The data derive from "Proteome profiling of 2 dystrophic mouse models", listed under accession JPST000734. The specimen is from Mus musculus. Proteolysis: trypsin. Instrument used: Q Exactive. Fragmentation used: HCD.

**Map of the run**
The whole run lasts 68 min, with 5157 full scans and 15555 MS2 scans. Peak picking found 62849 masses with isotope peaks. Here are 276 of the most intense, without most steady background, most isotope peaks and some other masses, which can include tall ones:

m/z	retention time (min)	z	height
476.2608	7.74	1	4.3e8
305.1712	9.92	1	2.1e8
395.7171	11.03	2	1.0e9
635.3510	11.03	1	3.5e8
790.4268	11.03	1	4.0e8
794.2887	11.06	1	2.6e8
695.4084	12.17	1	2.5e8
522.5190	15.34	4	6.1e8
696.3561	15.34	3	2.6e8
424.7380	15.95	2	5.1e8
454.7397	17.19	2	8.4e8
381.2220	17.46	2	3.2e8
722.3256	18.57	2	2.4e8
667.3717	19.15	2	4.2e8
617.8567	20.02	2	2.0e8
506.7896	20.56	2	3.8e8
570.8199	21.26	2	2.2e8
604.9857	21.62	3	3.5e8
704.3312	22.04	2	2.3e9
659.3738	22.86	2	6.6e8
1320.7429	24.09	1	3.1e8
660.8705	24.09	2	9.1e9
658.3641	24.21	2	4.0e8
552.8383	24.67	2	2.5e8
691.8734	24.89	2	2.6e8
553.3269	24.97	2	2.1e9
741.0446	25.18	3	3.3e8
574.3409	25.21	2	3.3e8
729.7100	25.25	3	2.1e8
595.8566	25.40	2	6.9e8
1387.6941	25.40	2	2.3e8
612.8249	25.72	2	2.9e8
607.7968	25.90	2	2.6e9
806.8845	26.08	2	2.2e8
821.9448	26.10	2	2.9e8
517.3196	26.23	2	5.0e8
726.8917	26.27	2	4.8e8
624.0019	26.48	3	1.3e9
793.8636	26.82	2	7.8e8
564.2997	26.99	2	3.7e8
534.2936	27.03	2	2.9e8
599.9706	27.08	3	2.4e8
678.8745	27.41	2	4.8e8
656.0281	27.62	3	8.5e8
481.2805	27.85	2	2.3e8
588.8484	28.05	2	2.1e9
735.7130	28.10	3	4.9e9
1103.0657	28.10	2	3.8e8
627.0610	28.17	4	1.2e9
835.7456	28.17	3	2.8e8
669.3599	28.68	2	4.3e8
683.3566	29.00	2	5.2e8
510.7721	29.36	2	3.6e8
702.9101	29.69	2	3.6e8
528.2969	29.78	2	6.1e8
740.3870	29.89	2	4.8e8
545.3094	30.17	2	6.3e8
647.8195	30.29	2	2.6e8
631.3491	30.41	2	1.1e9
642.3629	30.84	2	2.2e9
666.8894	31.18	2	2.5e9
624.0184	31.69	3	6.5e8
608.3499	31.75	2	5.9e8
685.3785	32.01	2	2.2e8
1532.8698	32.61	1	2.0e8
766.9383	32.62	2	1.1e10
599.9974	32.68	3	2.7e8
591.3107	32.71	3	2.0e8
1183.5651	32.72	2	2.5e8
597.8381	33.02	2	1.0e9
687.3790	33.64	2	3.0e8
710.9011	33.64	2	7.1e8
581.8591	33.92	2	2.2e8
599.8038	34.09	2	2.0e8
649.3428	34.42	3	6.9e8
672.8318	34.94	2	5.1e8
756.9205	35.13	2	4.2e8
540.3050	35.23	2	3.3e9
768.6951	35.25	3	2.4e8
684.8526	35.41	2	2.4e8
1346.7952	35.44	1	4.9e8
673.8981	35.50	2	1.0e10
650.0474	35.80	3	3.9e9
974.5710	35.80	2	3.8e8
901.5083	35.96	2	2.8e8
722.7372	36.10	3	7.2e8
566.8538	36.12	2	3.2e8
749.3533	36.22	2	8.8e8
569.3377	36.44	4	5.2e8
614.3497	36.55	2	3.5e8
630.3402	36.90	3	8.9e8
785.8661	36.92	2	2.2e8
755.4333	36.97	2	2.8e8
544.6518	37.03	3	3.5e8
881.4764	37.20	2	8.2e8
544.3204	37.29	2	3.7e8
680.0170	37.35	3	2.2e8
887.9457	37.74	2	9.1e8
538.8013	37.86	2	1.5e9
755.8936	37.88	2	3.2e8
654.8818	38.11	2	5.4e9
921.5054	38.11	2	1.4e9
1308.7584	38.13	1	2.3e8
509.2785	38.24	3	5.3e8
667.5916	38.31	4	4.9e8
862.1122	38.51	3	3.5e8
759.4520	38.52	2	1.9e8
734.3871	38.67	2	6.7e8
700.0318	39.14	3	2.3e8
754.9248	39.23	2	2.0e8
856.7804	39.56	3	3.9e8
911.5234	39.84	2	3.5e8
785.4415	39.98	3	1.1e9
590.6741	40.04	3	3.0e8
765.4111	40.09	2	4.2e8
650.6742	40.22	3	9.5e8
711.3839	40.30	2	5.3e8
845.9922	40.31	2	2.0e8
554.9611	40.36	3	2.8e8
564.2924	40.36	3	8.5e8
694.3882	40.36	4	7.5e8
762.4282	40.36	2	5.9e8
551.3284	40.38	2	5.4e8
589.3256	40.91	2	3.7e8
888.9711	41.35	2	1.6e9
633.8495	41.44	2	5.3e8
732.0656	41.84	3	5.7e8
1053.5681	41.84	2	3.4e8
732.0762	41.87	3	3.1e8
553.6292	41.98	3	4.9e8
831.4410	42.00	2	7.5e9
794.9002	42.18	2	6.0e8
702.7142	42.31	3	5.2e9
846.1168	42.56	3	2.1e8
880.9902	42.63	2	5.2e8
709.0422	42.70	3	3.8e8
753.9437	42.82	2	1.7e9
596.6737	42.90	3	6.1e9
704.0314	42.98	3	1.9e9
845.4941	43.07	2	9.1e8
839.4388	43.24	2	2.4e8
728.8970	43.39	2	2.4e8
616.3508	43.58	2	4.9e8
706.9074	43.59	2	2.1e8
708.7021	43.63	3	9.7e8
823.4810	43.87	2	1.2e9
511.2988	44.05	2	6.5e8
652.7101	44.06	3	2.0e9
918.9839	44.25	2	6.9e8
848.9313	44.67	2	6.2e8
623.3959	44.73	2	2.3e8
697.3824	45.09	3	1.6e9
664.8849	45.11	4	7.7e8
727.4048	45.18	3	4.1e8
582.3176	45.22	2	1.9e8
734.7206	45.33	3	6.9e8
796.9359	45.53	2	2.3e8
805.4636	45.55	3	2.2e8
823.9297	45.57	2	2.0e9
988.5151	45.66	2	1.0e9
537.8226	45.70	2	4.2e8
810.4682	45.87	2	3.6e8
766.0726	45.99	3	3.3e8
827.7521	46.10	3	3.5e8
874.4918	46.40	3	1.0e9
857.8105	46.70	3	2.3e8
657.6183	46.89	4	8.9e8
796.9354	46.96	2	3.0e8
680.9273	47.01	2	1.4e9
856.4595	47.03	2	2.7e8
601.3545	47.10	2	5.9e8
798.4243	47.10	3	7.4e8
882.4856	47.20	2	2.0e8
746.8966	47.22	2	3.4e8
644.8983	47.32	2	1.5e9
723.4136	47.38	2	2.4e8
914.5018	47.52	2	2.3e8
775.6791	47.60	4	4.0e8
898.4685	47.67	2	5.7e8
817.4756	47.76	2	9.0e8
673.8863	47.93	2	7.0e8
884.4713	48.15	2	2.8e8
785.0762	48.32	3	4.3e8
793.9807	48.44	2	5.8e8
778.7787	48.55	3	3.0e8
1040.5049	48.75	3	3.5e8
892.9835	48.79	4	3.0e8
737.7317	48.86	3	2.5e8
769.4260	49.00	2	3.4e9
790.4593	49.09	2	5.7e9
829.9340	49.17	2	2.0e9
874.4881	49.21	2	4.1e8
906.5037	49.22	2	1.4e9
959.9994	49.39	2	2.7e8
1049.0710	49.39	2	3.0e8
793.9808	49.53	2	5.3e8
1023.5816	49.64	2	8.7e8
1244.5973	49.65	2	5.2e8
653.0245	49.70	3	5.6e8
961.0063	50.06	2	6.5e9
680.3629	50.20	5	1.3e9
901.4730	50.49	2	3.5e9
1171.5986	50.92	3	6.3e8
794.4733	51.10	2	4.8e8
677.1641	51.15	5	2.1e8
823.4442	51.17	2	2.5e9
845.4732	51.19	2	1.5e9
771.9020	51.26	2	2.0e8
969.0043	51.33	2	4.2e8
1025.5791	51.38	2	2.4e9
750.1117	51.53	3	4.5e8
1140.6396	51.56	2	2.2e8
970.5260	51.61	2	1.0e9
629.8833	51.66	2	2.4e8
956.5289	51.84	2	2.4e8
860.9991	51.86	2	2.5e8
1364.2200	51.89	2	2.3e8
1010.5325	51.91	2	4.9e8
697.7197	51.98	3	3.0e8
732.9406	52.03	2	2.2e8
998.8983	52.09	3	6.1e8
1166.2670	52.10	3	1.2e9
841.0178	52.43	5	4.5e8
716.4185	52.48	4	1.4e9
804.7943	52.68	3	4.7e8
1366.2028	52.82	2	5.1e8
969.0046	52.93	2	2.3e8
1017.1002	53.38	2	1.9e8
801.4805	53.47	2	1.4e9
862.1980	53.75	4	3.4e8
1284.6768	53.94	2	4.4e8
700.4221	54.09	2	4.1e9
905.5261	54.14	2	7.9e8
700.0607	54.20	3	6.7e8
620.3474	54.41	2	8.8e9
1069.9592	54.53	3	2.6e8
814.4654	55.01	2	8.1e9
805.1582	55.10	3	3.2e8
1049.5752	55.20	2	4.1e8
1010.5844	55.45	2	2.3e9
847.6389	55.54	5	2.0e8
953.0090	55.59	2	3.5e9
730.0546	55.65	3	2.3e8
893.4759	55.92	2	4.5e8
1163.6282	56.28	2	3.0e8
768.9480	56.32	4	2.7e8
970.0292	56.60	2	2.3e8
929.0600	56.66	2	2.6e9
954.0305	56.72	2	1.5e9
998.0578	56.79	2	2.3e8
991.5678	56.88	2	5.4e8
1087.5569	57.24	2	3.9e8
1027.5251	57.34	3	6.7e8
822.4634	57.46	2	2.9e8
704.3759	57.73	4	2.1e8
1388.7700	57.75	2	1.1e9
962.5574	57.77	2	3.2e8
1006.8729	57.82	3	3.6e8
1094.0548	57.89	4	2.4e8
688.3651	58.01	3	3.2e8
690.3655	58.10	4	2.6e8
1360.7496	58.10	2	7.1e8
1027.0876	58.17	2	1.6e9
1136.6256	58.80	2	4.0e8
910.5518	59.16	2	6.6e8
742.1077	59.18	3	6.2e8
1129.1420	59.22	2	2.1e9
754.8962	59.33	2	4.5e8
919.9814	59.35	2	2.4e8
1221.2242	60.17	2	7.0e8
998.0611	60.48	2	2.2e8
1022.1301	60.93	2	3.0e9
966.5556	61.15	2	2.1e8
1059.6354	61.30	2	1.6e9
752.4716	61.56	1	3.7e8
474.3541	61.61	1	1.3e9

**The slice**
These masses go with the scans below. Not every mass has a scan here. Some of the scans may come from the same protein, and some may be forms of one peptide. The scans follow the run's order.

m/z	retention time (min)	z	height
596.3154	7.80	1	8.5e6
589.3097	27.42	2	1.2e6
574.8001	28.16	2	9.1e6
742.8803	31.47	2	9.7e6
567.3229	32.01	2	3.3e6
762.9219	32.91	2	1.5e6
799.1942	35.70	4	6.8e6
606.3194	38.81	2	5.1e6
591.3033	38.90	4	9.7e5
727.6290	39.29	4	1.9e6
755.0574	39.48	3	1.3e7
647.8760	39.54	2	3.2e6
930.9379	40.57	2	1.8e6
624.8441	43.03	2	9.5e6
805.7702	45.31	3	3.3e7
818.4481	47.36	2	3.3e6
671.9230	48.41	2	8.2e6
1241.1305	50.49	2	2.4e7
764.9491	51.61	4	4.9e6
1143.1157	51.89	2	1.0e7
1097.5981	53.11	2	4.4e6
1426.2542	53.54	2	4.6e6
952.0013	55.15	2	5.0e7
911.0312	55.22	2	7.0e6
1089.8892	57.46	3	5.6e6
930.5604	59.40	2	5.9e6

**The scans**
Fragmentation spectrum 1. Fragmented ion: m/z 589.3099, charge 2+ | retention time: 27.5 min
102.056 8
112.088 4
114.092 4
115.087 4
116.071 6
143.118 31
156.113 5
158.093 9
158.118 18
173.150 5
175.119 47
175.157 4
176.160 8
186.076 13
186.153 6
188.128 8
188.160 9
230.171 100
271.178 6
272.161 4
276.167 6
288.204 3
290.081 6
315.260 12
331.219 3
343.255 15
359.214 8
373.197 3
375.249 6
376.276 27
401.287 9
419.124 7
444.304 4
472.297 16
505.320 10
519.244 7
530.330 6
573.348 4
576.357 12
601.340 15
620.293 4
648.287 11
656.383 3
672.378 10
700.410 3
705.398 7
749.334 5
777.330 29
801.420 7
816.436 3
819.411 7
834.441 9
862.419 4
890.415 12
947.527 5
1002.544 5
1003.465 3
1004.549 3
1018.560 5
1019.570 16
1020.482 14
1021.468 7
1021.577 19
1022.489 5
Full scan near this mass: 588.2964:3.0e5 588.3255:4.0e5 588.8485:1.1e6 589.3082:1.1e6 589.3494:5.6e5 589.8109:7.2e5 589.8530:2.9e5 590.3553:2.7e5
Call: (+229.16)-EC(+57.02)EEIIR 0.99
Source protein: Fibrinogen beta chain (Fgb, Q8K0E8)
Ions assigned: 175.119: y1, 288.204: y2, 401.287: y3, 530.330: y4, 819.411: y6, 359.214: b1, 519.244: b2, 648.287: b3, 777.330: b4, 890.415: b5, 158.093: y1-NH3, 271.178: y2-NH3, 331.219: a1, 620.293: a3, 749.334: a4, 862.419: a5, 419.124: internal C(+57.02)EE, 102.056: imm(E), 112.088: imm(R-NH3), 230.171: whole tag

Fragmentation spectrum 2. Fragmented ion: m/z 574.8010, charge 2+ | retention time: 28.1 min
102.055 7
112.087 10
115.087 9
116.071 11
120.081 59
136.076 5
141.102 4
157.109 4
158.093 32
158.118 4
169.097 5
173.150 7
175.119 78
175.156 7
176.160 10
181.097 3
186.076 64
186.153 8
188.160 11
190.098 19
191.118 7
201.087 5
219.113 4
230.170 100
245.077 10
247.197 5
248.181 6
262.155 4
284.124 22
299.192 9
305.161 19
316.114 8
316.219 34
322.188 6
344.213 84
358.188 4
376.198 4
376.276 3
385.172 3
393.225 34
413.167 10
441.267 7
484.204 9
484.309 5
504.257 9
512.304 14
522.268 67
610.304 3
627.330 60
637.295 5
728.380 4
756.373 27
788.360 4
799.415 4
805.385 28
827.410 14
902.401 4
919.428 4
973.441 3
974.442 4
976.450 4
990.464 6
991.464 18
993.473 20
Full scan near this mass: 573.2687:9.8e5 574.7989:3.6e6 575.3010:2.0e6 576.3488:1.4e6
Call: (+229.16)-NPADEAFR 0.99
Source protein: Glycerol-3-phosphate acyltransferase 1, mitochondrial (Gpam, Q61586)
Ions assigned: 175.119: y1, 322.188: y2, 393.225: y3, 522.268: y4, 637.295: y5, 805.385: y7, 344.213: b1, 441.267: b2, 512.304: b3, 627.330: b4, 756.373: b5, 827.410: b6, 157.109: y1-H2O, 158.093: y1-NH3, 305.161: y2-NH3, 376.198: y3-NH3, 504.257: y4-H2O, 788.360: y7-NH3, 610.304: b4-NH3, 316.219: a1, 484.309: a3, 728.380: a5, 799.415: a6, 141.102: internal PA-CO, 169.097: internal PA, 191.118: internal AF-CO, 201.087: internal EA, 219.113: internal AF, 245.077: internal DE, 284.124: internal PAD, 316.114: internal ADE, 413.167: internal PADE, 484.204: internal PADEA, 102.055: imm(E), 112.087: imm(R-NH3), 120.081: imm(F), 230.170: whole tag

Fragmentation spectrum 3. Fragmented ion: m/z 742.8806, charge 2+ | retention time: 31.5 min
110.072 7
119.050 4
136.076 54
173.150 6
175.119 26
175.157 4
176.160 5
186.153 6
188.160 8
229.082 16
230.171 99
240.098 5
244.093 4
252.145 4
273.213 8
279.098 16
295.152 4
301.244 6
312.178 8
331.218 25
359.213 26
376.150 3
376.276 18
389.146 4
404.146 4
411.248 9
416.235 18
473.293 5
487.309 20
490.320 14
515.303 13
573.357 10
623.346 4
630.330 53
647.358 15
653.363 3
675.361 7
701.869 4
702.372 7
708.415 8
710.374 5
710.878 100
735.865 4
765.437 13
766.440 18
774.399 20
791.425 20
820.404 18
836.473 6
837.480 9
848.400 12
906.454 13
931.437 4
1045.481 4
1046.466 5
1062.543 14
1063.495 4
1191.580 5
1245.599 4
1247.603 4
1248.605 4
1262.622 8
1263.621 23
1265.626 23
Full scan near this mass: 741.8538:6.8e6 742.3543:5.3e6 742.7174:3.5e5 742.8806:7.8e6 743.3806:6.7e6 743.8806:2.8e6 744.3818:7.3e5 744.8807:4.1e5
Call: (+229.16)-EGVDW(+31.99)M(+15.99)NK(+229.16) 0.90
Source protein: NADH dehydrogenase [ubiquinone] flavoprotein 1, mitochondrial (Ndufv1, Q91YT0)
Ions assigned: 376.276: y1, 490.320: y2, 359.213: b1, 416.235: b2, 515.303: b3, 630.330: b4, 848.400: b5, 473.293: y2-NH3, 573.357: y3-CH4SO, 791.425: y4-CH4SO, 906.454: y5-CH4SO, 1062.543: y7-CH4SO, 931.437: b6-CH4SO, 1045.481: b7-CH4SO, 331.218: a1, 487.309: a3, 820.404: a5, 710.878: prec-CH4SO^2, 230.171: whole tag

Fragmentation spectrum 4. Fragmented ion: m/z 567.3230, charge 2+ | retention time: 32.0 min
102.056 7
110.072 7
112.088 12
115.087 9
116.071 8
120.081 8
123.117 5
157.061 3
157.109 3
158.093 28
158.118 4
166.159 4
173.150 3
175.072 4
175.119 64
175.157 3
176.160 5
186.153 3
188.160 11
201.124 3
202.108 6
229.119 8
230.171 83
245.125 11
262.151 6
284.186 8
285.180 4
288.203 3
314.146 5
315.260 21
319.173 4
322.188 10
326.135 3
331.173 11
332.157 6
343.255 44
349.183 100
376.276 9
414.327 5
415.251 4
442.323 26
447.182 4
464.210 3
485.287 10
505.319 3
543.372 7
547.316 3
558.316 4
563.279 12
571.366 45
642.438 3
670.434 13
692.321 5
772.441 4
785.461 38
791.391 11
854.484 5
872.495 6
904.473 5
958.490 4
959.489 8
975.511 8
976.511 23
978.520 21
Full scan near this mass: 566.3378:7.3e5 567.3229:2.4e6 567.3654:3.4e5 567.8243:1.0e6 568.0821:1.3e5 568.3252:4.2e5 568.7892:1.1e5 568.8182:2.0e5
Call: (+229.16)-LVEVDSSR 0.99
Source protein: Lamin-B2 (Lmnb2, P21619)
Ions assigned: 175.119: y1, 262.151: y2, 349.183: y3, 464.210: y4, 563.279: y5, 692.321: y6, 791.391: y7, 343.255: b1, 442.323: b2, 571.366: b3, 670.434: b4, 785.461: b5, 872.495: b6, 157.109: y1-H2O, 158.093: y1-NH3, 245.125: y2-NH3, 331.173: y3-H2O, 332.157: y3-NH3, 447.182: y4-NH3, 854.484: b6-H2O, 315.260: a1, 414.327: a2, 543.372: a3, 642.438: a4, 558.316: prec-H2O^2, 157.061: internal SS-H2O, 175.072: internal SS, 201.124: internal VE-CO, 229.119: internal VE, 102.056: imm(E), 112.088: imm(R-NH3), 230.171: whole tag

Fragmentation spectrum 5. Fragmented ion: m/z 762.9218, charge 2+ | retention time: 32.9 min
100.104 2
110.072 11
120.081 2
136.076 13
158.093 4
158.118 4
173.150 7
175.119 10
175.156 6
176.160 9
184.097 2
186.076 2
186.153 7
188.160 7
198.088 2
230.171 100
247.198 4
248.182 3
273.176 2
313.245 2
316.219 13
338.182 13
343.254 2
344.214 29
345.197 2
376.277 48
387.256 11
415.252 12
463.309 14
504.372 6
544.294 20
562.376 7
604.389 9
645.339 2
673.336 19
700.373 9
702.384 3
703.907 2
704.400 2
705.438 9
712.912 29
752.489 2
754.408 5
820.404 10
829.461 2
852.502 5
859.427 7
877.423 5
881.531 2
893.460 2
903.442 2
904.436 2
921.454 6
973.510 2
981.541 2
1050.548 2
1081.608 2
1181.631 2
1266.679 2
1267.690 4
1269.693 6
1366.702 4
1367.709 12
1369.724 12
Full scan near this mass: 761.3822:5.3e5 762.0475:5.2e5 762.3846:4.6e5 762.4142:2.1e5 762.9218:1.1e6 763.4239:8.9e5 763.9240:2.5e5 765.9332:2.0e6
Call: (+229.16)-NAEEFTK(+100.02)K(+229.16) 0.90
Source protein: Ubiquitin-conjugating enzyme E2 L3 (Ube2l3, P68037)
Ions assigned: 376.277: y1, 604.389: y2, 705.438: y3, 852.502: y4, 981.541: y5, 1181.631: y7, 344.214: b1, 415.252: b2, 544.294: b3, 673.336: b4, 820.404: b5, 921.454: b6, 903.442: b6-H2O, 316.219: a1, 387.256: a2, 645.339: a4, 893.460: a6, 754.408: prec-NH3^2, 120.081: imm(F), 230.171: whole tag

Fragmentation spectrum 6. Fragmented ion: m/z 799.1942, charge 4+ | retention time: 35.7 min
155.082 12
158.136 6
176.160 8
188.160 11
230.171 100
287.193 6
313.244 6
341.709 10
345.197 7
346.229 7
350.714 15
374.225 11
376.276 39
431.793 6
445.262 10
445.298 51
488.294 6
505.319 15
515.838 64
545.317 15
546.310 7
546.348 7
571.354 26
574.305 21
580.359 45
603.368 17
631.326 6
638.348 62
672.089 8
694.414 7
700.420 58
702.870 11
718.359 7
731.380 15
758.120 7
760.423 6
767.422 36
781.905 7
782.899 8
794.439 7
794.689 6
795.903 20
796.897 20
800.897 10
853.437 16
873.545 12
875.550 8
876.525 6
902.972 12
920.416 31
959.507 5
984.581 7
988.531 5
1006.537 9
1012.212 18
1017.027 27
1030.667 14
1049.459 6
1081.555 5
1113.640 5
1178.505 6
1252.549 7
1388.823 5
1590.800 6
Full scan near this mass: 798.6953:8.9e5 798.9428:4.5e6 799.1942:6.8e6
Call: (+229.16)-GSAEGSSDEEGK(+229.16)LVIDEPAK(+229.16)EK(+229.16) with an M+2 precursor 0.99
Source protein: Hepatoma-derived growth factor (Hdgf, P51859)
Ions assigned: 376.276: y1, 505.319: y2, 431.793: y3^2, 1030.667: y5, 515.838: y5^2, 580.359: y6^2, 694.414: y8^2, 672.089: y12^3, 758.120: y14^3, 287.193: b1, 374.225: b2, 445.262: b3, 574.305: b4, 631.326: b5, 718.359: b6, 920.416: b8, 1049.459: b9, 1178.505: b10, 796.897: b12^2, 853.437: b13^2, 902.972: b14^2, 959.507: b15^2, 1017.027: b16^2, 1081.555: b17^2, 488.294: y2-NH3, 571.354: y6-H2O^2, 346.229: a2, 546.310: a4, 794.439: prec-NH3^4, 230.171: whole tag, 794.689: prec-NH3^4 isotope

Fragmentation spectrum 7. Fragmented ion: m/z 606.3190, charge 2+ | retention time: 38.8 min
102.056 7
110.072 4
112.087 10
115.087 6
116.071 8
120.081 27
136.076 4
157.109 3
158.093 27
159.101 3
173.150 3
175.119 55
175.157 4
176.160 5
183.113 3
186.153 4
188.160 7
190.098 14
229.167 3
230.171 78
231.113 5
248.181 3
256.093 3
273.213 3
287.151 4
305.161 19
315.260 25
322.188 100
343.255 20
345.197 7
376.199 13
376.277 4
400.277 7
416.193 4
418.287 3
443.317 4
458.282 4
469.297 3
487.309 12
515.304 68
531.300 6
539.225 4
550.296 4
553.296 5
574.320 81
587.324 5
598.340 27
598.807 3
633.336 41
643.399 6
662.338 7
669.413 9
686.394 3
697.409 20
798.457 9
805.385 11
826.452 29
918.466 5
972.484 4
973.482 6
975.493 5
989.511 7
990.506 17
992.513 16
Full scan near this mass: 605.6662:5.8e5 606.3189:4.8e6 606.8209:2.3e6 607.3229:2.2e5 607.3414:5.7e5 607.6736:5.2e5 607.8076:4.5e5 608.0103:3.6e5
Call: (+229.16)-IGDM(+15.99)VEFR 0.99
Source protein: NADH-cytochrome b5 reductase 1 (Cyb5r1, Q9DB73)
Ions assigned: 175.119: y1, 322.188: y2, 550.296: y4, 343.255: b1, 400.277: b2, 515.304: b3, 662.338: b4, 157.109: y1-H2O, 158.093: y1-NH3, 305.161: y2-NH3, 633.336: y5-CH4SO, 805.385: y7-CH4SO, 598.340: b4-CH4SO, 697.409: b5-CH4SO, 826.452: b6-CH4SO, 315.260: a1, 487.309: a3, 574.320: prec-CH4SO^2, 102.056: imm(E), 112.087: imm(R-NH3), 120.081: imm(F), 230.171: whole tag

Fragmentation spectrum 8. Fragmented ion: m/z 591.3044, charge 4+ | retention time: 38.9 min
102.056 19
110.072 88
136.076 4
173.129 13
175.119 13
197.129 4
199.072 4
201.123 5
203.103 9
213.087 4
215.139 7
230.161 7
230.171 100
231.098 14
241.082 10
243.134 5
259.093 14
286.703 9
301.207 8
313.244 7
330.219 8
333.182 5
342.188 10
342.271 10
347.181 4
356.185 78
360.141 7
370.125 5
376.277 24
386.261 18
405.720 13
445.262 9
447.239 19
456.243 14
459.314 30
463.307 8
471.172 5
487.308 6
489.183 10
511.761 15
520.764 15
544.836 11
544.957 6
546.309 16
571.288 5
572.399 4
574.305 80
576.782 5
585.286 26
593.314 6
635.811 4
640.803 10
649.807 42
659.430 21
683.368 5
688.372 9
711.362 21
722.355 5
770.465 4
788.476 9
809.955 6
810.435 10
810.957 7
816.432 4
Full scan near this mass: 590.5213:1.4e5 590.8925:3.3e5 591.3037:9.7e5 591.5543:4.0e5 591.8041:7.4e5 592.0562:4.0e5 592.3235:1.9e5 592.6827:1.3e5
Call: (+229.16)-ASGEHVTEEEIESLMK(+229.16)D 0.99
Source protein: Troponin C, skeletal muscle (Tnnc2, P20801)
Ions assigned: 301.207: b1, 445.262: b3, 574.305: b4, 711.362: b5, 356.185: b5^2, 810.435: b6, 405.720: b6^2, 456.243: b7^2, 520.764: b8^2, 585.286: b9^2, 649.807: b10^2, 347.181: b5-H2O^2, 447.239: b7-H2O^2, 511.761: b8-H2O^2, 640.803: b10-H2O^2, 546.309: a4, 683.368: a5, 173.129: internal VT-CO, 201.123: internal VT, 203.103: internal TE-CO, 213.087: internal TE-H2O, 215.139: internal EI-CO, 231.098: internal TE, 241.082: internal EE-H2O, 243.134: internal EI, 259.093: internal EE, 360.141: internal TEE, 489.183: internal TEEE, 102.056: imm(E), 110.072: imm(H), 230.171: whole tag

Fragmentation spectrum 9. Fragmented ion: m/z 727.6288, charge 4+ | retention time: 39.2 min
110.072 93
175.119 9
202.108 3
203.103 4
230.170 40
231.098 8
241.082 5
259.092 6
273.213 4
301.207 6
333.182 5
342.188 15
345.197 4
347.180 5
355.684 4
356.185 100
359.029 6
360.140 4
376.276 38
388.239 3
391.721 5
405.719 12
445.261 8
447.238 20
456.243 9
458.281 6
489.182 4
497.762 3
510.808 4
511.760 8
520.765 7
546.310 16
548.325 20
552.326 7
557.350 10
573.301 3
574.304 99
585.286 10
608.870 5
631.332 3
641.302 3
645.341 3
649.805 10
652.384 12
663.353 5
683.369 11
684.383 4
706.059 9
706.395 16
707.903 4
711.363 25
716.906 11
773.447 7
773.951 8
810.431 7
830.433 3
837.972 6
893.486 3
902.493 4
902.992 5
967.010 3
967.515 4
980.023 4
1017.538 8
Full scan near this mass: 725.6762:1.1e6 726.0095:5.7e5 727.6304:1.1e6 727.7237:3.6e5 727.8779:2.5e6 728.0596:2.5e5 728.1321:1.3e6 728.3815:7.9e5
Compared with scan 8, this peptide measures about 545.30 Da heavier. The peaks in common include scan 8's b5, b5^2, b6, b6^2, b7^2, b8^2, b9^2 and b10^2.
Call: (+229.16)-ASGEHVTEEEIESLM(+15.99)K(+229.16)DGDK(+229.16) 0.99
Source protein: Troponin C, skeletal muscle (Tnnc2, P20801)
Ions assigned: 376.276: y1, 548.325: y3, 663.353: y4, 510.808: y5^2, 684.383: y8^2, 301.207: b1, 388.239: b2, 445.261: b3, 574.304: b4, 711.363: b5, 356.185: b5^2, 810.431: b6, 405.719: b6^2, 456.243: b7^2, 520.765: b8^2, 585.286: b9^2, 649.805: b10^2, 645.341: y4-H2O, 652.384: y8-CH4SO^2, 347.180: b5-H2O^2, 447.238: b7-H2O^2, 511.760: b8-H2O^2, 273.213: a1, 546.310: a4, 683.369: a5, 203.103: internal TE-CO, 231.098: internal TE, 241.082: internal EE-H2O, 259.092: internal EE, 360.140: internal TEE, 489.182: internal TEEE, 110.072: imm(H), 230.170: whole tag

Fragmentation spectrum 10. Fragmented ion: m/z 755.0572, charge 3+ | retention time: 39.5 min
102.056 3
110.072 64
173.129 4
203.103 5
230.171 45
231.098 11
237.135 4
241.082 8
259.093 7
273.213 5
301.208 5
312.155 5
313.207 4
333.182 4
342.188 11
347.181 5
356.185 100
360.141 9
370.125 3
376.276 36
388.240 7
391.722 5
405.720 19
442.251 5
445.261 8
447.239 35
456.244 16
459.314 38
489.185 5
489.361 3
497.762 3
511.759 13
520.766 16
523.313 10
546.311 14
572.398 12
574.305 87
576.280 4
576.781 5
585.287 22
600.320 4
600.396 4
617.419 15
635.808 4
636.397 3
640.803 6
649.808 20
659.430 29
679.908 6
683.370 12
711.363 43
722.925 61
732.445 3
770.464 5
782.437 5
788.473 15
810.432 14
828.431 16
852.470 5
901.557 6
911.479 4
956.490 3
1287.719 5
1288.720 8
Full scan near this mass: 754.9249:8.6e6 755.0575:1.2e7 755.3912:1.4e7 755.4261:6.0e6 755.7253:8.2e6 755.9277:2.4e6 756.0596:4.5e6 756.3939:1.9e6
Against scan 9, this peptide measures about 644.34 Da lighter. Recurring here: that scan's b5^2, b6, b6^2, b7^2, b8^2, b9^2, b10^2 and y1.
Call: (+229.16)-ASGEHVTEEEIESLM(+15.99)K(+229.16) 0.99
Source protein: Troponin C, skeletal muscle (Tnnc2, P20801)
Ions assigned: 376.276: y1, 523.313: y2, 636.397: y3, 852.470: y5, 301.208: b1, 388.240: b2, 445.261: b3, 574.305: b4, 711.363: b5, 356.185: b5^2, 810.432: b6, 405.720: b6^2, 911.479: b7, 456.244: b7^2, 520.766: b8^2, 585.287: b9^2, 649.808: b10^2, 459.314: y2-CH4SO, 572.398: y3-CH4SO, 659.430: y4-CH4SO, 788.473: y5-CH4SO, 901.557: y6-CH4SO, 347.181: b5-H2O^2, 447.239: b7-H2O^2, 511.759: b8-H2O^2, 576.280: b9-H2O^2, 640.803: b10-H2O^2, 273.213: a1, 546.311: a4, 683.370: a5, 782.437: a6, 203.103: internal TE-CO, 231.098: internal TE, 237.135: internal HV, 241.082: internal EE-H2O, 259.093: internal EE, 360.141: internal TEE, 489.185: internal TEEE, 102.056: imm(E), 110.072: imm(H), 230.171: whole tag, 576.781: b9-H2O^2 isotope

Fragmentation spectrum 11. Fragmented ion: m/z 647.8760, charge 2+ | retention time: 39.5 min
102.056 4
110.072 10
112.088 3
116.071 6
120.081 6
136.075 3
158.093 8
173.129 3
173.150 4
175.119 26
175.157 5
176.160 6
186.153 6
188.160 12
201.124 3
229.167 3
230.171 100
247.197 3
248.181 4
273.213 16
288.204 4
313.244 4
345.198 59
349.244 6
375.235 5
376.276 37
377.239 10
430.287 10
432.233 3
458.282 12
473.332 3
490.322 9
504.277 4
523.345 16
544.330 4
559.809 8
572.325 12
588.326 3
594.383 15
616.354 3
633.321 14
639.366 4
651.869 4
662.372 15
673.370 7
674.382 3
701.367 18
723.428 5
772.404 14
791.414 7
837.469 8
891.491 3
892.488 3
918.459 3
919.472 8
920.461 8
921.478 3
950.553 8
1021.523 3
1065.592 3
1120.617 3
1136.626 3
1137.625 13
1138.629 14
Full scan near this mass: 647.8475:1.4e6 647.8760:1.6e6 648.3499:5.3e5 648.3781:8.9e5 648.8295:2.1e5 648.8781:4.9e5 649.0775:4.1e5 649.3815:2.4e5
Call: (+229.16)-DINEAFK(+229.16) 0.99
Source protein: Transcription factor E2-alpha (Tcf3, P15806) (or a close relative)
Ions assigned: 376.276: y1, 523.345: y2, 594.383: y3, 723.428: y4, 837.469: y5, 950.553: y6, 345.198: b1, 458.282: b2, 572.325: b3, 701.367: b4, 772.404: b5, 919.472: b6, 430.287: a2, 544.330: a3, 673.370: a4, 639.366: prec-NH3^2, 102.056: imm(E), 120.081: imm(F), 230.171: whole tag
Probable second peptide in the scan: (+229.16)-FLGDEETVR (2+), giving 175.119: y1, 375.235: y3, 490.322: b2, 504.277: y4, 633.321: y5, 662.372: b4, 791.414: b5, 918.459: y8, 920.461: b6

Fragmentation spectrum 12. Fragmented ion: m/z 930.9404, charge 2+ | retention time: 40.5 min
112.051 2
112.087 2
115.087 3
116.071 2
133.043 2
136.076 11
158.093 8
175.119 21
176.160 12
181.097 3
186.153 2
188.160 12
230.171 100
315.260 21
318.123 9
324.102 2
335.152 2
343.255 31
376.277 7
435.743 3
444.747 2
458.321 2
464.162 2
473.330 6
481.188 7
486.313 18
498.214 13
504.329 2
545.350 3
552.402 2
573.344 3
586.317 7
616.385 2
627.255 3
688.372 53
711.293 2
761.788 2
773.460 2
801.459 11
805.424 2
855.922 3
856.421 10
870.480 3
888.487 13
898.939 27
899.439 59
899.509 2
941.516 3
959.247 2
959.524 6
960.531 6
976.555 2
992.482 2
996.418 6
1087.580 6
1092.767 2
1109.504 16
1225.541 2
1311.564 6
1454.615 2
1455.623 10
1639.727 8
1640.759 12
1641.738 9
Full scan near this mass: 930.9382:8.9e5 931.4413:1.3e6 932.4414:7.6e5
Call: (+229.16)-LE(+14.02)SDISAQM(+15.99)EYC(+57.02)R 0.90
Source protein: Fibrinogen beta chain (Fgb, Q8K0E8)
Ions assigned: 175.119: y1, 335.152: y2, 498.214: y3, 627.255: y4, 343.255: b1, 486.313: b2, 573.344: b3, 688.372: b4, 801.459: b5, 888.487: b6, 959.524: b7, 1087.580: b8, 158.093: y1-NH3, 318.123: y2-NH3, 481.188: y3-NH3, 996.418: y8-CH4SO, 1109.504: y9-CH4SO, 1311.564: y11-CH4SO, 1454.615: y12-CH4SO, 870.480: b6-H2O, 941.516: b7-H2O, 315.260: a1, 458.321: a2, 545.350: a3, 773.460: a5, 898.939: prec-CH4SO^2, 324.102: internal YC(+57.02), 112.087: imm(R-NH3), 133.043: imm(C(cam)), 136.076: imm(Y), 230.171: whole tag, 899.439: prec-CH4SO^2 isotope, 960.531: b7 isotope

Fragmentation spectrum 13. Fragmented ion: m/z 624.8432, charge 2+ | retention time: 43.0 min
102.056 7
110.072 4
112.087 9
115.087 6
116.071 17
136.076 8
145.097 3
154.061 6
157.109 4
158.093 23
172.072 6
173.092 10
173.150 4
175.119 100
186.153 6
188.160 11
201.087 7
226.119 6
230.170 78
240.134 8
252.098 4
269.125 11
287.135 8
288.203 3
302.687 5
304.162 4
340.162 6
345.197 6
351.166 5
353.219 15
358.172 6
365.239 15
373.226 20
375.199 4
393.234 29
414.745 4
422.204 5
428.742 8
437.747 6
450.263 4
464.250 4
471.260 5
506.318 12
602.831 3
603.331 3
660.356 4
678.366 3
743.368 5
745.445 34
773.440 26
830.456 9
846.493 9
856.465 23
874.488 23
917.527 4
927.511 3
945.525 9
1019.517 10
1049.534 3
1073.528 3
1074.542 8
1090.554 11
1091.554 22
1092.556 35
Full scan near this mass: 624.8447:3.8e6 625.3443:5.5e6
Call: (+229.16)-YLD(-18.01)GLTAER 0.90
Source protein: Keratin, type II cytoskeletal 2 epidermal (KRT2, P35908, Homo sapiens) (or a close relative), a common contaminant
Ions assigned: 175.119: y1, 304.162: y2, 375.199: y3, 743.368: y7, 393.234: b1, 506.318: b2, 603.331: b3, 660.356: b4, 773.440: b5, 874.488: b6, 945.525: b7, 157.109: y1-H2O, 158.093: y1-NH3, 287.135: y2-NH3, 358.172: y3-NH3, 927.511: b7-H2O, 365.239: a1, 745.445: a5, 846.493: a6, 917.527: a7, 102.056: imm(E), 112.087: imm(R-NH3), 136.076: imm(Y), 230.170: whole tag

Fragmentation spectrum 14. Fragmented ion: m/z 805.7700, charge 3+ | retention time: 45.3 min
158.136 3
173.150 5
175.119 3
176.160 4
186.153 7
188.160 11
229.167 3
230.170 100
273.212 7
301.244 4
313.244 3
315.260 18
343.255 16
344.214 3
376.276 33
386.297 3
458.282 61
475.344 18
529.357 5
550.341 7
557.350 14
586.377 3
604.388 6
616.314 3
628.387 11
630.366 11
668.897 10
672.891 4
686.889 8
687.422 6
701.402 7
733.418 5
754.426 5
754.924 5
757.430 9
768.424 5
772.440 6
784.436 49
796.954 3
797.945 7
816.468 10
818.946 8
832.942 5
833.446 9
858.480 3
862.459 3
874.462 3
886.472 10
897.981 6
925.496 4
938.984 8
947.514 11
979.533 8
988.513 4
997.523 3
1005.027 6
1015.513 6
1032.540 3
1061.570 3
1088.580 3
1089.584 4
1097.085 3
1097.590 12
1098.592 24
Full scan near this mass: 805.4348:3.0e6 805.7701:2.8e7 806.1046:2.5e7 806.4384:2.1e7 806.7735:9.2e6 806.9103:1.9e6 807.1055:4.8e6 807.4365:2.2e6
Call: unidentified

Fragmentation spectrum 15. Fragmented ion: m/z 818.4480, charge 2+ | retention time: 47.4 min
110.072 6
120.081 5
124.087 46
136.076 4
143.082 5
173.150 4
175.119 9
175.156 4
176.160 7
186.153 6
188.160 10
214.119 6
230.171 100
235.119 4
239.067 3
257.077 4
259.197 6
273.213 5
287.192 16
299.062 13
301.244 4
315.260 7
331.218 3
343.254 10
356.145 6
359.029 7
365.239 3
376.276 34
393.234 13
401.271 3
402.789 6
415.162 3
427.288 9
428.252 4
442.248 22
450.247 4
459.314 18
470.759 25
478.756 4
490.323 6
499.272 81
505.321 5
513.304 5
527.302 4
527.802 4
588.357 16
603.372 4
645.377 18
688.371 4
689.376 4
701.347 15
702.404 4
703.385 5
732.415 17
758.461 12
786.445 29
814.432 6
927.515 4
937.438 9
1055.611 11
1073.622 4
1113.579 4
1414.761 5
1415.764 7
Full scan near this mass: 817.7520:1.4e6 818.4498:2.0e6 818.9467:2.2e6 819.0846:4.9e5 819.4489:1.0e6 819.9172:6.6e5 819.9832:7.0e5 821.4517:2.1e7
Call: (+229.16)-GPDW(+15.99)ILGEM(+15.99)K(+229.16) 0.90
Source protein: NADH dehydrogenase [ubiquinone] flavoprotein 1, mitochondrial (Ndufv1, Q91YT0)
Ions assigned: 376.276: y1, 287.192: b1, 499.272: b3, 701.347: b4, 814.432: b5, 927.515: b6, 1113.579: b8, 459.314: y2-CH4SO, 588.357: y3-CH4SO, 645.377: y4-CH4SO, 758.461: y5-CH4SO, 1073.622: y7-CH4SO, 259.197: a1, 786.445: prec-CH4SO^2, 415.162: internal PDW(+15.99), 230.171: whole tag

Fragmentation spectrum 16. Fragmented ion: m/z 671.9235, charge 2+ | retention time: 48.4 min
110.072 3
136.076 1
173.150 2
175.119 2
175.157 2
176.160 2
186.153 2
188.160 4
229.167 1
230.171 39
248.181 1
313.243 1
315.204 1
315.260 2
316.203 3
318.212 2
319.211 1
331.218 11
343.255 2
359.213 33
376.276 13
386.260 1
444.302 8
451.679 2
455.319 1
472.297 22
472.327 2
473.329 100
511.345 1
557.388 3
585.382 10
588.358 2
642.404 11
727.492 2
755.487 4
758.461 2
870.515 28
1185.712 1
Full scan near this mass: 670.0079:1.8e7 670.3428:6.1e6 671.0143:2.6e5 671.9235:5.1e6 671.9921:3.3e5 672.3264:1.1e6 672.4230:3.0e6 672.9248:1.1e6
Call: (+229.16)-EILGLDPK(+229.16) 0.99
Source protein: GDP-fucose protein O-fucosyltransferase 2 (Pofut2, Q8VHI3)
Ions assigned: 376.276: y1, 473.329: y2, 588.358: y3, 758.461: y5, 359.213: b1, 472.297: b2, 585.382: b3, 642.404: b4, 755.487: b5, 870.515: b6, 455.319: y2-H2O, 331.218: a1, 444.302: a2, 557.388: a3, 727.492: a5, 230.171: whole tag

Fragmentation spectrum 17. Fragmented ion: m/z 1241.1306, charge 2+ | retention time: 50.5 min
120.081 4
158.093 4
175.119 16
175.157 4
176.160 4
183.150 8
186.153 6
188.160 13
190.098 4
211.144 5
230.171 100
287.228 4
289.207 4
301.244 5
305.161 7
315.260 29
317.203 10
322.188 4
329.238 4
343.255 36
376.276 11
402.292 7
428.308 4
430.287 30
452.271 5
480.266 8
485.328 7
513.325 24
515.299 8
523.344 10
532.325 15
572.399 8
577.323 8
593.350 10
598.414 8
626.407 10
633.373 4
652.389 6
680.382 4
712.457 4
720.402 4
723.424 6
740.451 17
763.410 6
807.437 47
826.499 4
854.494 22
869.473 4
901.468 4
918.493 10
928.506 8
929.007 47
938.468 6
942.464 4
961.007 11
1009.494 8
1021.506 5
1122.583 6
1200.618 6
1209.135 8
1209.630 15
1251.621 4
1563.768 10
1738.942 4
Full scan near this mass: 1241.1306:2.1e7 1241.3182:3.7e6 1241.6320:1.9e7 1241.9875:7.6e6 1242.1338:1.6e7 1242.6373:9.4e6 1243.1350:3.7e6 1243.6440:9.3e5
Call: (+229.16)-ISM(+15.99)INNPSQEISDSSTPIFR 0.99
Source protein: UDP-glucose:glycoprotein glucosyltransferase 1 (Uggt1, Q6P5E4)
Ions assigned: 175.119: y1, 322.188: y2, 532.325: y4, 633.373: y5, 720.402: y6, 807.437: y7, 1009.494: y9, 1122.583: y10, 1251.621: y11, 1563.768: y14, 343.255: b1, 430.287: b2, 577.323: b3, 918.493: b6, 158.093: y1-NH3, 305.161: y2-NH3, 515.299: y4-NH3, 513.325: b3-CH4SO, 626.407: b4-CH4SO, 740.451: b5-CH4SO, 854.494: b6-CH4SO, 901.468: b6-NH3, 315.260: a1, 402.292: a2, 1209.135: prec-CH4SO^2, 120.081: imm(F), 230.171: whole tag, 1209.630: prec-CH4SO^2 isotope

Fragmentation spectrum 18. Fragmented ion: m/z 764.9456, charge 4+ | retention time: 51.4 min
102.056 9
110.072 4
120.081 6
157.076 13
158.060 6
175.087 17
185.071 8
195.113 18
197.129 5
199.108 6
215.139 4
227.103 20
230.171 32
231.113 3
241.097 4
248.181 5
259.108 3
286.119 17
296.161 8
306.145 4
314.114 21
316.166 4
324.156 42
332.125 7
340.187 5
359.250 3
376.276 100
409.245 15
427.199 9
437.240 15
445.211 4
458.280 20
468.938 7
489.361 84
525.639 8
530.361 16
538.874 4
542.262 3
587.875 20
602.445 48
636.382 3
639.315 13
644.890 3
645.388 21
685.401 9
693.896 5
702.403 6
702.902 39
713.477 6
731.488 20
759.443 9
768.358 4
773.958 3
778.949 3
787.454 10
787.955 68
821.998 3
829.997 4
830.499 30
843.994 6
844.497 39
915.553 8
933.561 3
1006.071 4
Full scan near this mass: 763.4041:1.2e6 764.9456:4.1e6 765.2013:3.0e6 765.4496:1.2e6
Call: (+229.16)-K(+229.16)K(+229.16)DDDDLGIPPEIW(+15.99)ELLK(+229.16) 0.90
Source protein: Myosin-binding protein C, fast-type (Mybpc2, Q5XKE0)
Ions assigned: 376.276: y1, 489.361: y2, 602.445: y3, 731.488: y4, 933.561: y5, 685.401: y9^2, 530.361: b3^2, 587.875: b4^2, 645.388: b5^2, 702.902: b6^2, 468.938: b6^3, 759.443: b7^2, 787.955: b8^2, 525.639: b8^3, 844.497: b9^2, 1006.071: b12^2, 359.250: y1-NH3, 713.477: y4-H2O, 915.553: y5-H2O, 458.280: y5-H2O^2, 636.382: b5-H2O^2, 693.896: b6-H2O^2, 778.949: b8-H2O^2, 195.113: internal PP, 199.108: internal PE-CO, 227.103: internal PE, 306.145: internal PPE-H2O, 314.114: internal W(+15.99)E-H2O, 316.166: internal IW(+15.99), 324.156: internal PPE, 332.125: internal W(+15.99)E, 340.187: internal PEI, 427.199: internal EIW(+15.99)-H2O, 437.240: internal IPPE, 445.211: internal EIW(+15.99), 542.262: internal PEIW(+15.99), 639.315: internal PPEIW(+15.99), 768.358: internal PPEIW(+15.99)E, 102.056: imm(E), 230.171: whole tag

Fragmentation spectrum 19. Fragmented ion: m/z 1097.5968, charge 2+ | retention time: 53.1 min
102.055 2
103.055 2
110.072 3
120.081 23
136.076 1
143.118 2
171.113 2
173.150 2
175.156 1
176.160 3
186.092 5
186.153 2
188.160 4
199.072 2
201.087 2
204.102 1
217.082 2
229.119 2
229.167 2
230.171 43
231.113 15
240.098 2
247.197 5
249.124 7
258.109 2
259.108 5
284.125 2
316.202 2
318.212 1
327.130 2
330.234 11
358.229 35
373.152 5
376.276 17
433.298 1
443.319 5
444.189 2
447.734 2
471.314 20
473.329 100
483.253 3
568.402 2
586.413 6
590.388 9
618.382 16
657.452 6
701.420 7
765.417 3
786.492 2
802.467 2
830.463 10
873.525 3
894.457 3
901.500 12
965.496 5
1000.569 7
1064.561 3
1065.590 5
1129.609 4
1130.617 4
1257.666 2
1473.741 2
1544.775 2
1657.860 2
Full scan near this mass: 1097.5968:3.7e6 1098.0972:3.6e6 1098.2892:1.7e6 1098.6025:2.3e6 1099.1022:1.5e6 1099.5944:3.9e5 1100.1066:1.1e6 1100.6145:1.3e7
Call: (+229.16)-QLFM(+15.99)EAVEQSEALPK(+229.16) 0.99
Source protein: Transport and Golgi organization 2 homolog (Tango2, P54797)
Ions assigned: 376.276: y1, 473.329: y2, 586.413: y3, 657.452: y4, 786.492: y5, 873.525: y6, 1130.617: y8, 358.229: b1, 471.314: b2, 618.382: b3, 765.417: b4, 894.457: b5, 965.496: b6, 1064.561: b7, 568.402: y3-H2O, 701.420: b4-CH4SO, 830.463: b5-CH4SO, 901.500: b6-CH4SO, 1000.569: b7-CH4SO, 1129.609: b8-CH4SO, 1257.666: b9-CH4SO, 1473.741: b11-CH4SO, 1544.775: b12-CH4SO, 1657.860: b13-CH4SO, 330.234: a1, 443.319: a2, 590.388: a3, 1065.590: prec-CH4SO^2, 143.118: internal AV-CO, 171.113: internal AV, 199.072: internal SE-H2O, 201.087: internal EA, 217.082: internal SE, 229.119: internal VE, 240.098: internal EQ-H2O, 258.109: internal EQ, 102.055: imm(E), 120.081: imm(F), 230.171: whole tag

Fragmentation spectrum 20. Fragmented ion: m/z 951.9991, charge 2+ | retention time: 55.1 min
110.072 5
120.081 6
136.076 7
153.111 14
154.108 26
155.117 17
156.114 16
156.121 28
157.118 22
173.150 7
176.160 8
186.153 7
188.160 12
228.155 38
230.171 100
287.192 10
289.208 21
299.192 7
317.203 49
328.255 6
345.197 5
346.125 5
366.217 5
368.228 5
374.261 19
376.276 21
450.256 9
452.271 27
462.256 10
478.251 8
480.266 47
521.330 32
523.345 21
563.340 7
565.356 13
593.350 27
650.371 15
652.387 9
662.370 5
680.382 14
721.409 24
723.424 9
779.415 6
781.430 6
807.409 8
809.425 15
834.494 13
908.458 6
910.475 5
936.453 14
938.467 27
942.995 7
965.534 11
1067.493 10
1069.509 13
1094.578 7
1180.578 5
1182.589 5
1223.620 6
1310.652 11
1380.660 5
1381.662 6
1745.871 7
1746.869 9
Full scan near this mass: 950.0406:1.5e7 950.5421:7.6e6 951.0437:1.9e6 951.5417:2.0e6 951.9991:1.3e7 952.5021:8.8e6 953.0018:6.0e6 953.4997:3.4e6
Call: (+229.16)-SYLSEE(-18.01)M(+15.99)IAEFK(+229.16) 0.25
Source protein: Troponin C, skeletal muscle (Tnnc2, P20801), if the peptide is right
Ions assigned: 376.276: y1, 523.345: y2, 652.387: y3, 723.424: y4, 1094.578: y7, 1223.620: y8, 1310.652: y9, 317.203: b1, 480.266: b2, 593.350: b3, 680.382: b4, 809.425: b5, 1067.493: b7, 1180.578: b8, 1380.660: b10, 965.534: y6-H2O, 462.256: b2-H2O, 662.370: b4-H2O, 289.208: a1, 452.271: a2, 565.356: a3, 781.430: a5, 942.995: prec-H2O^2, 120.081: imm(F), 136.076: imm(Y), 230.171: whole tag, 1381.662: b10 isotope

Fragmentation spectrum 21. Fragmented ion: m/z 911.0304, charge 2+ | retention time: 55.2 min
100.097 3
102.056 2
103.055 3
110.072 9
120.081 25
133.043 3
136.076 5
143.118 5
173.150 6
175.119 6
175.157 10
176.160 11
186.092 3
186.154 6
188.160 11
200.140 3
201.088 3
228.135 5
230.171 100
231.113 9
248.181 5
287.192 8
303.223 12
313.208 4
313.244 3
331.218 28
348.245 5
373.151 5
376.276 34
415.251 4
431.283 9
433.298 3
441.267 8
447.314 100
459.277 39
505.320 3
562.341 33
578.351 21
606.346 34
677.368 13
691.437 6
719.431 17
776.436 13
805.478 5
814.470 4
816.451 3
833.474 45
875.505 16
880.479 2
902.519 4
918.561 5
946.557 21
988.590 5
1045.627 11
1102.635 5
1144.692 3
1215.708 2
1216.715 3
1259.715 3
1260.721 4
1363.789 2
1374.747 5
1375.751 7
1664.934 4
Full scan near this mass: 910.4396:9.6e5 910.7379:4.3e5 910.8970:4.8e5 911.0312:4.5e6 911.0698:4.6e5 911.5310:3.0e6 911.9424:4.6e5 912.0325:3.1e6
Call: (+229.16)-TQFLNIVVDDAK(+229.16) 0.99
Source protein: Interferon gamma inducible protein 47 (Ifi47, Q99M59)
Ions assigned: 376.276: y1, 447.314: y2, 562.341: y3, 677.368: y4, 776.436: y5, 875.505: y6, 988.590: y7, 1102.635: y8, 1215.708: y9, 331.218: b1, 459.277: b2, 606.346: b3, 719.431: b4, 833.474: b5, 946.557: b6, 1045.627: b7, 1144.692: b8, 1259.715: b9, 1374.747: b10, 441.267: b2-H2O, 816.451: b5-NH3, 303.223: a1, 431.283: a2, 578.351: a3, 691.437: a4, 805.478: a5, 918.561: a6, 902.519: prec-NH3^2, 200.140: internal LN-CO, 228.135: internal LN, 120.081: imm(F), 230.171: whole tag, 1216.715: y9 isotope, 1260.721: b9 isotope, 1375.751: b10 isotope

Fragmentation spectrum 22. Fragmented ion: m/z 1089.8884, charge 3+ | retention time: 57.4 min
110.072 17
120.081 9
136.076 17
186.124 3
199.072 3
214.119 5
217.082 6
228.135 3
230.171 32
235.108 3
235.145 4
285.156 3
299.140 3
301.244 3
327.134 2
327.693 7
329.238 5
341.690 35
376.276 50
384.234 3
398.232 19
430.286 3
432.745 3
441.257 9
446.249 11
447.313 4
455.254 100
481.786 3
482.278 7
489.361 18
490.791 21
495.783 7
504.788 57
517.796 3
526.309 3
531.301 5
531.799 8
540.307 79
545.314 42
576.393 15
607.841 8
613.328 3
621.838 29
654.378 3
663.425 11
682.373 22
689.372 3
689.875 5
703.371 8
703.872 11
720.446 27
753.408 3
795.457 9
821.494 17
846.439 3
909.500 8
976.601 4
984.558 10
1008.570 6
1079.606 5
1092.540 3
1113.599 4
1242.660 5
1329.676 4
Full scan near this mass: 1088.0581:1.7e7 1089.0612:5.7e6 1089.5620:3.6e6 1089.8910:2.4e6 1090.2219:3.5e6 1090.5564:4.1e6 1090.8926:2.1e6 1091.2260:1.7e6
Call: (+229.16)-VTDHLNVAYYVADTFSEEYTGSSLK(+229.16) 0.99
Source protein: DnaJ homolog subfamily B member 12 (Dnajb12, Q9QYI4)
Ions assigned: 376.276: y1, 489.361: y2, 576.393: y3, 663.425: y4, 720.446: y5, 821.494: y6, 984.558: y7, 1113.599: y8, 1329.676: y10, 329.238: b1, 430.286: b2, 545.314: b3, 682.373: b4, 341.690: b4^2, 795.457: b5, 398.232: b5^2, 909.500: b6, 455.254: b6^2, 1008.570: b7, 504.788: b7^2, 1079.606: b8, 540.307: b8^2, 1242.660: b9, 621.838: b9^2, 703.371: b10^2, 446.249: b6-H2O^2, 495.783: b7-H2O^2, 531.301: b8-H2O^2, 531.799: b8-NH3^2, 613.328: b9-NH3^2, 301.244: a1, 654.378: a4, 186.124: internal NV-CO, 199.072: internal TD-H2O, 214.119: internal NV, 217.082: internal TD, 228.135: internal LN, 235.108: internal AY, 285.156: internal NVA, 299.140: internal YY-CO, 327.134: internal YY, 110.072: imm(H), 120.081: imm(F), 136.076: imm(Y), 230.171: whole tag, 703.872: b10^2 isotope

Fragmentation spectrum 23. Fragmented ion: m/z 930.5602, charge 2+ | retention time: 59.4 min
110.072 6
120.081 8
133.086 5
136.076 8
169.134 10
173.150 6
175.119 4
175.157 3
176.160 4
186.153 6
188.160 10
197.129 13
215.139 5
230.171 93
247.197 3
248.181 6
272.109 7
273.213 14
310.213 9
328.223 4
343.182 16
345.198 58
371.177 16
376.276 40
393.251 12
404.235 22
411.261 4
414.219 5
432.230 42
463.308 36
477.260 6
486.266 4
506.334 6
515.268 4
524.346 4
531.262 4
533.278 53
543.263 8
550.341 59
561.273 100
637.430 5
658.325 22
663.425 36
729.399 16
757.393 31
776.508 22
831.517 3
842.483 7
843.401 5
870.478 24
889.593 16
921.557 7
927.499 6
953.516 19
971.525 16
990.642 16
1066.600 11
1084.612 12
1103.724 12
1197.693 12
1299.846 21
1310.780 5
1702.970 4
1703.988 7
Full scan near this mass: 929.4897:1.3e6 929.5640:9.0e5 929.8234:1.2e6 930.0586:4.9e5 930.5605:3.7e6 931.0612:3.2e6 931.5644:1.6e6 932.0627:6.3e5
Call: (+229.16)-DSEPVLTLLLSSK(+229.16) 0.99
Source protein: Semaphorin-4D (Sema4d, O09126)
Ions assigned: 376.276: y1, 463.308: y2, 550.341: y3, 663.425: y4, 776.508: y5, 889.593: y6, 990.642: y7, 1103.724: y8, 1299.846: y10, 345.198: b1, 432.230: b2, 561.273: b3, 658.325: b4, 757.393: b5, 870.478: b6, 971.525: b7, 1084.612: b8, 1197.693: b9, 1310.780: b10, 414.219: b2-H2O, 543.263: b3-H2O, 953.516: b7-H2O, 1066.600: b8-H2O, 404.235: a2, 533.278: a3, 729.399: a5, 842.483: a6, 921.557: prec-H2O^2, 169.134: internal PV-CO, 197.129: internal PV, 215.139: internal LT, 310.213: internal PVL, 328.223: internal LTL, 411.261: internal PVLT, 524.346: internal PVLTL, 637.430: internal PVLTLL, 230.171: whole tag

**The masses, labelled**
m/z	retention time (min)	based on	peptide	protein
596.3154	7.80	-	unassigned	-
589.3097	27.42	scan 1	(+229.16)-EC(+57.02)EEIIR	Fgb
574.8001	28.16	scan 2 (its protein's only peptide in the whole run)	(+229.16)-NPADEAFR	Gpam (rests on one peptide)
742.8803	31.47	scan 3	(+229.16)-EGVDW(+31.99)M(+15.99)NK(+229.16)	Ndufv1
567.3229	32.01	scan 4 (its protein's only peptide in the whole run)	(+229.16)-LVEVDSSR	Lmnb2 (rests on one peptide)
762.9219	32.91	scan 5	(+229.16)-NAEEFTK(+100.02)K(+229.16)	Ube2l3
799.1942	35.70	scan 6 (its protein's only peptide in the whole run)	(+229.16)-GSAEGSSDEEGK(+229.16)LVIDEPAK(+229.16)EK(+229.16) with an M+2 precursor	Hdgf (rests on one peptide)
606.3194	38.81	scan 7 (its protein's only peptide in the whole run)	(+229.16)-IGDM(+15.99)VEFR	Cyb5r1 (rests on one peptide)
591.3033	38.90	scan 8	(+229.16)-ASGEHVTEEEIESLMK(+229.16)D	Tnnc2
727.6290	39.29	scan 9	(+229.16)-ASGEHVTEEEIESLM(+15.99)K(+229.16)DGDK(+229.16)	Tnnc2
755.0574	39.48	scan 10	(+229.16)-ASGEHVTEEEIESLM(+15.99)K(+229.16)	Tnnc2
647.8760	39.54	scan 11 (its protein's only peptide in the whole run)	(+229.16)-DINEAFK(+229.16)	Tcf3 (or a close relative) (rests on one peptide)
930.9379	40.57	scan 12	(+229.16)-LE(+14.02)SDISAQM(+15.99)EYC(+57.02)R	Fgb
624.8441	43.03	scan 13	(+229.16)-YLD(-18.01)GLTAER	KRT2 of Homo sapiens (or a close relative), a contaminant
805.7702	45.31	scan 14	unassigned	-
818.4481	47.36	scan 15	(+229.16)-GPDW(+15.99)ILGEM(+15.99)K(+229.16)	Ndufv1
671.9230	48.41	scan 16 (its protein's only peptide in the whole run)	(+229.16)-EILGLDPK(+229.16)	Pofut2 (rests on one peptide)
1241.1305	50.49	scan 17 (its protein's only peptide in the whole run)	(+229.16)-ISM(+15.99)INNPSQEISDSSTPIFR	Uggt1 (rests on one peptide)
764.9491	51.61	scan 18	(+229.16)-K(+229.16)K(+229.16)DDDDLGIPPEIW(+15.99)ELLK(+229.16)	Mybpc2
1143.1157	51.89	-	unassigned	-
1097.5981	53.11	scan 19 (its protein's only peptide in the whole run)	(+229.16)-QLFM(+15.99)EAVEQSEALPK(+229.16)	Tango2 (rests on one peptide)
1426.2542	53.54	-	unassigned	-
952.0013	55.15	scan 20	(+229.16)-SYLSEE(-18.01)M(+15.99)IAEFK(+229.16) (only a guess)	Tnnc2, if the peptide is right
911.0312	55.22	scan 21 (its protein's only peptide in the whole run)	(+229.16)-TQFLNIVVDDAK(+229.16)	Ifi47 (rests on one peptide)
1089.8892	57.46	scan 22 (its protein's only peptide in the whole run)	(+229.16)-VTDHLNVAYYVADTFSEEYTGSSLK(+229.16)	Dnajb12 (rests on one peptide)
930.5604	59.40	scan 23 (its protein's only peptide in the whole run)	(+229.16)-DSEPVLTLLLSSK(+229.16)	Sema4d (rests on one peptide)

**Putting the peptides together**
- Scans 1 and 12: 2 peptides of Fibrinogen beta chain (Fgb, Q8K0E8). These scans cover residues 202-214 and 230-236 of its 481 residues.
- Scans 3 and 15: 2 peptides of NADH dehydrogenase [ubiquinone] flavoprotein 1, mitochondrial (Ndufv1, Q91YT0). These scans cover residues 72-81 and 387-394 of its 464 residues.
- Scans 8, 9 and 10: 3 peptides of Troponin C, skeletal muscle (Tnnc2, P20801). These scans cover residues 122-141 of its 160 residues. Scan 20 may belong here too.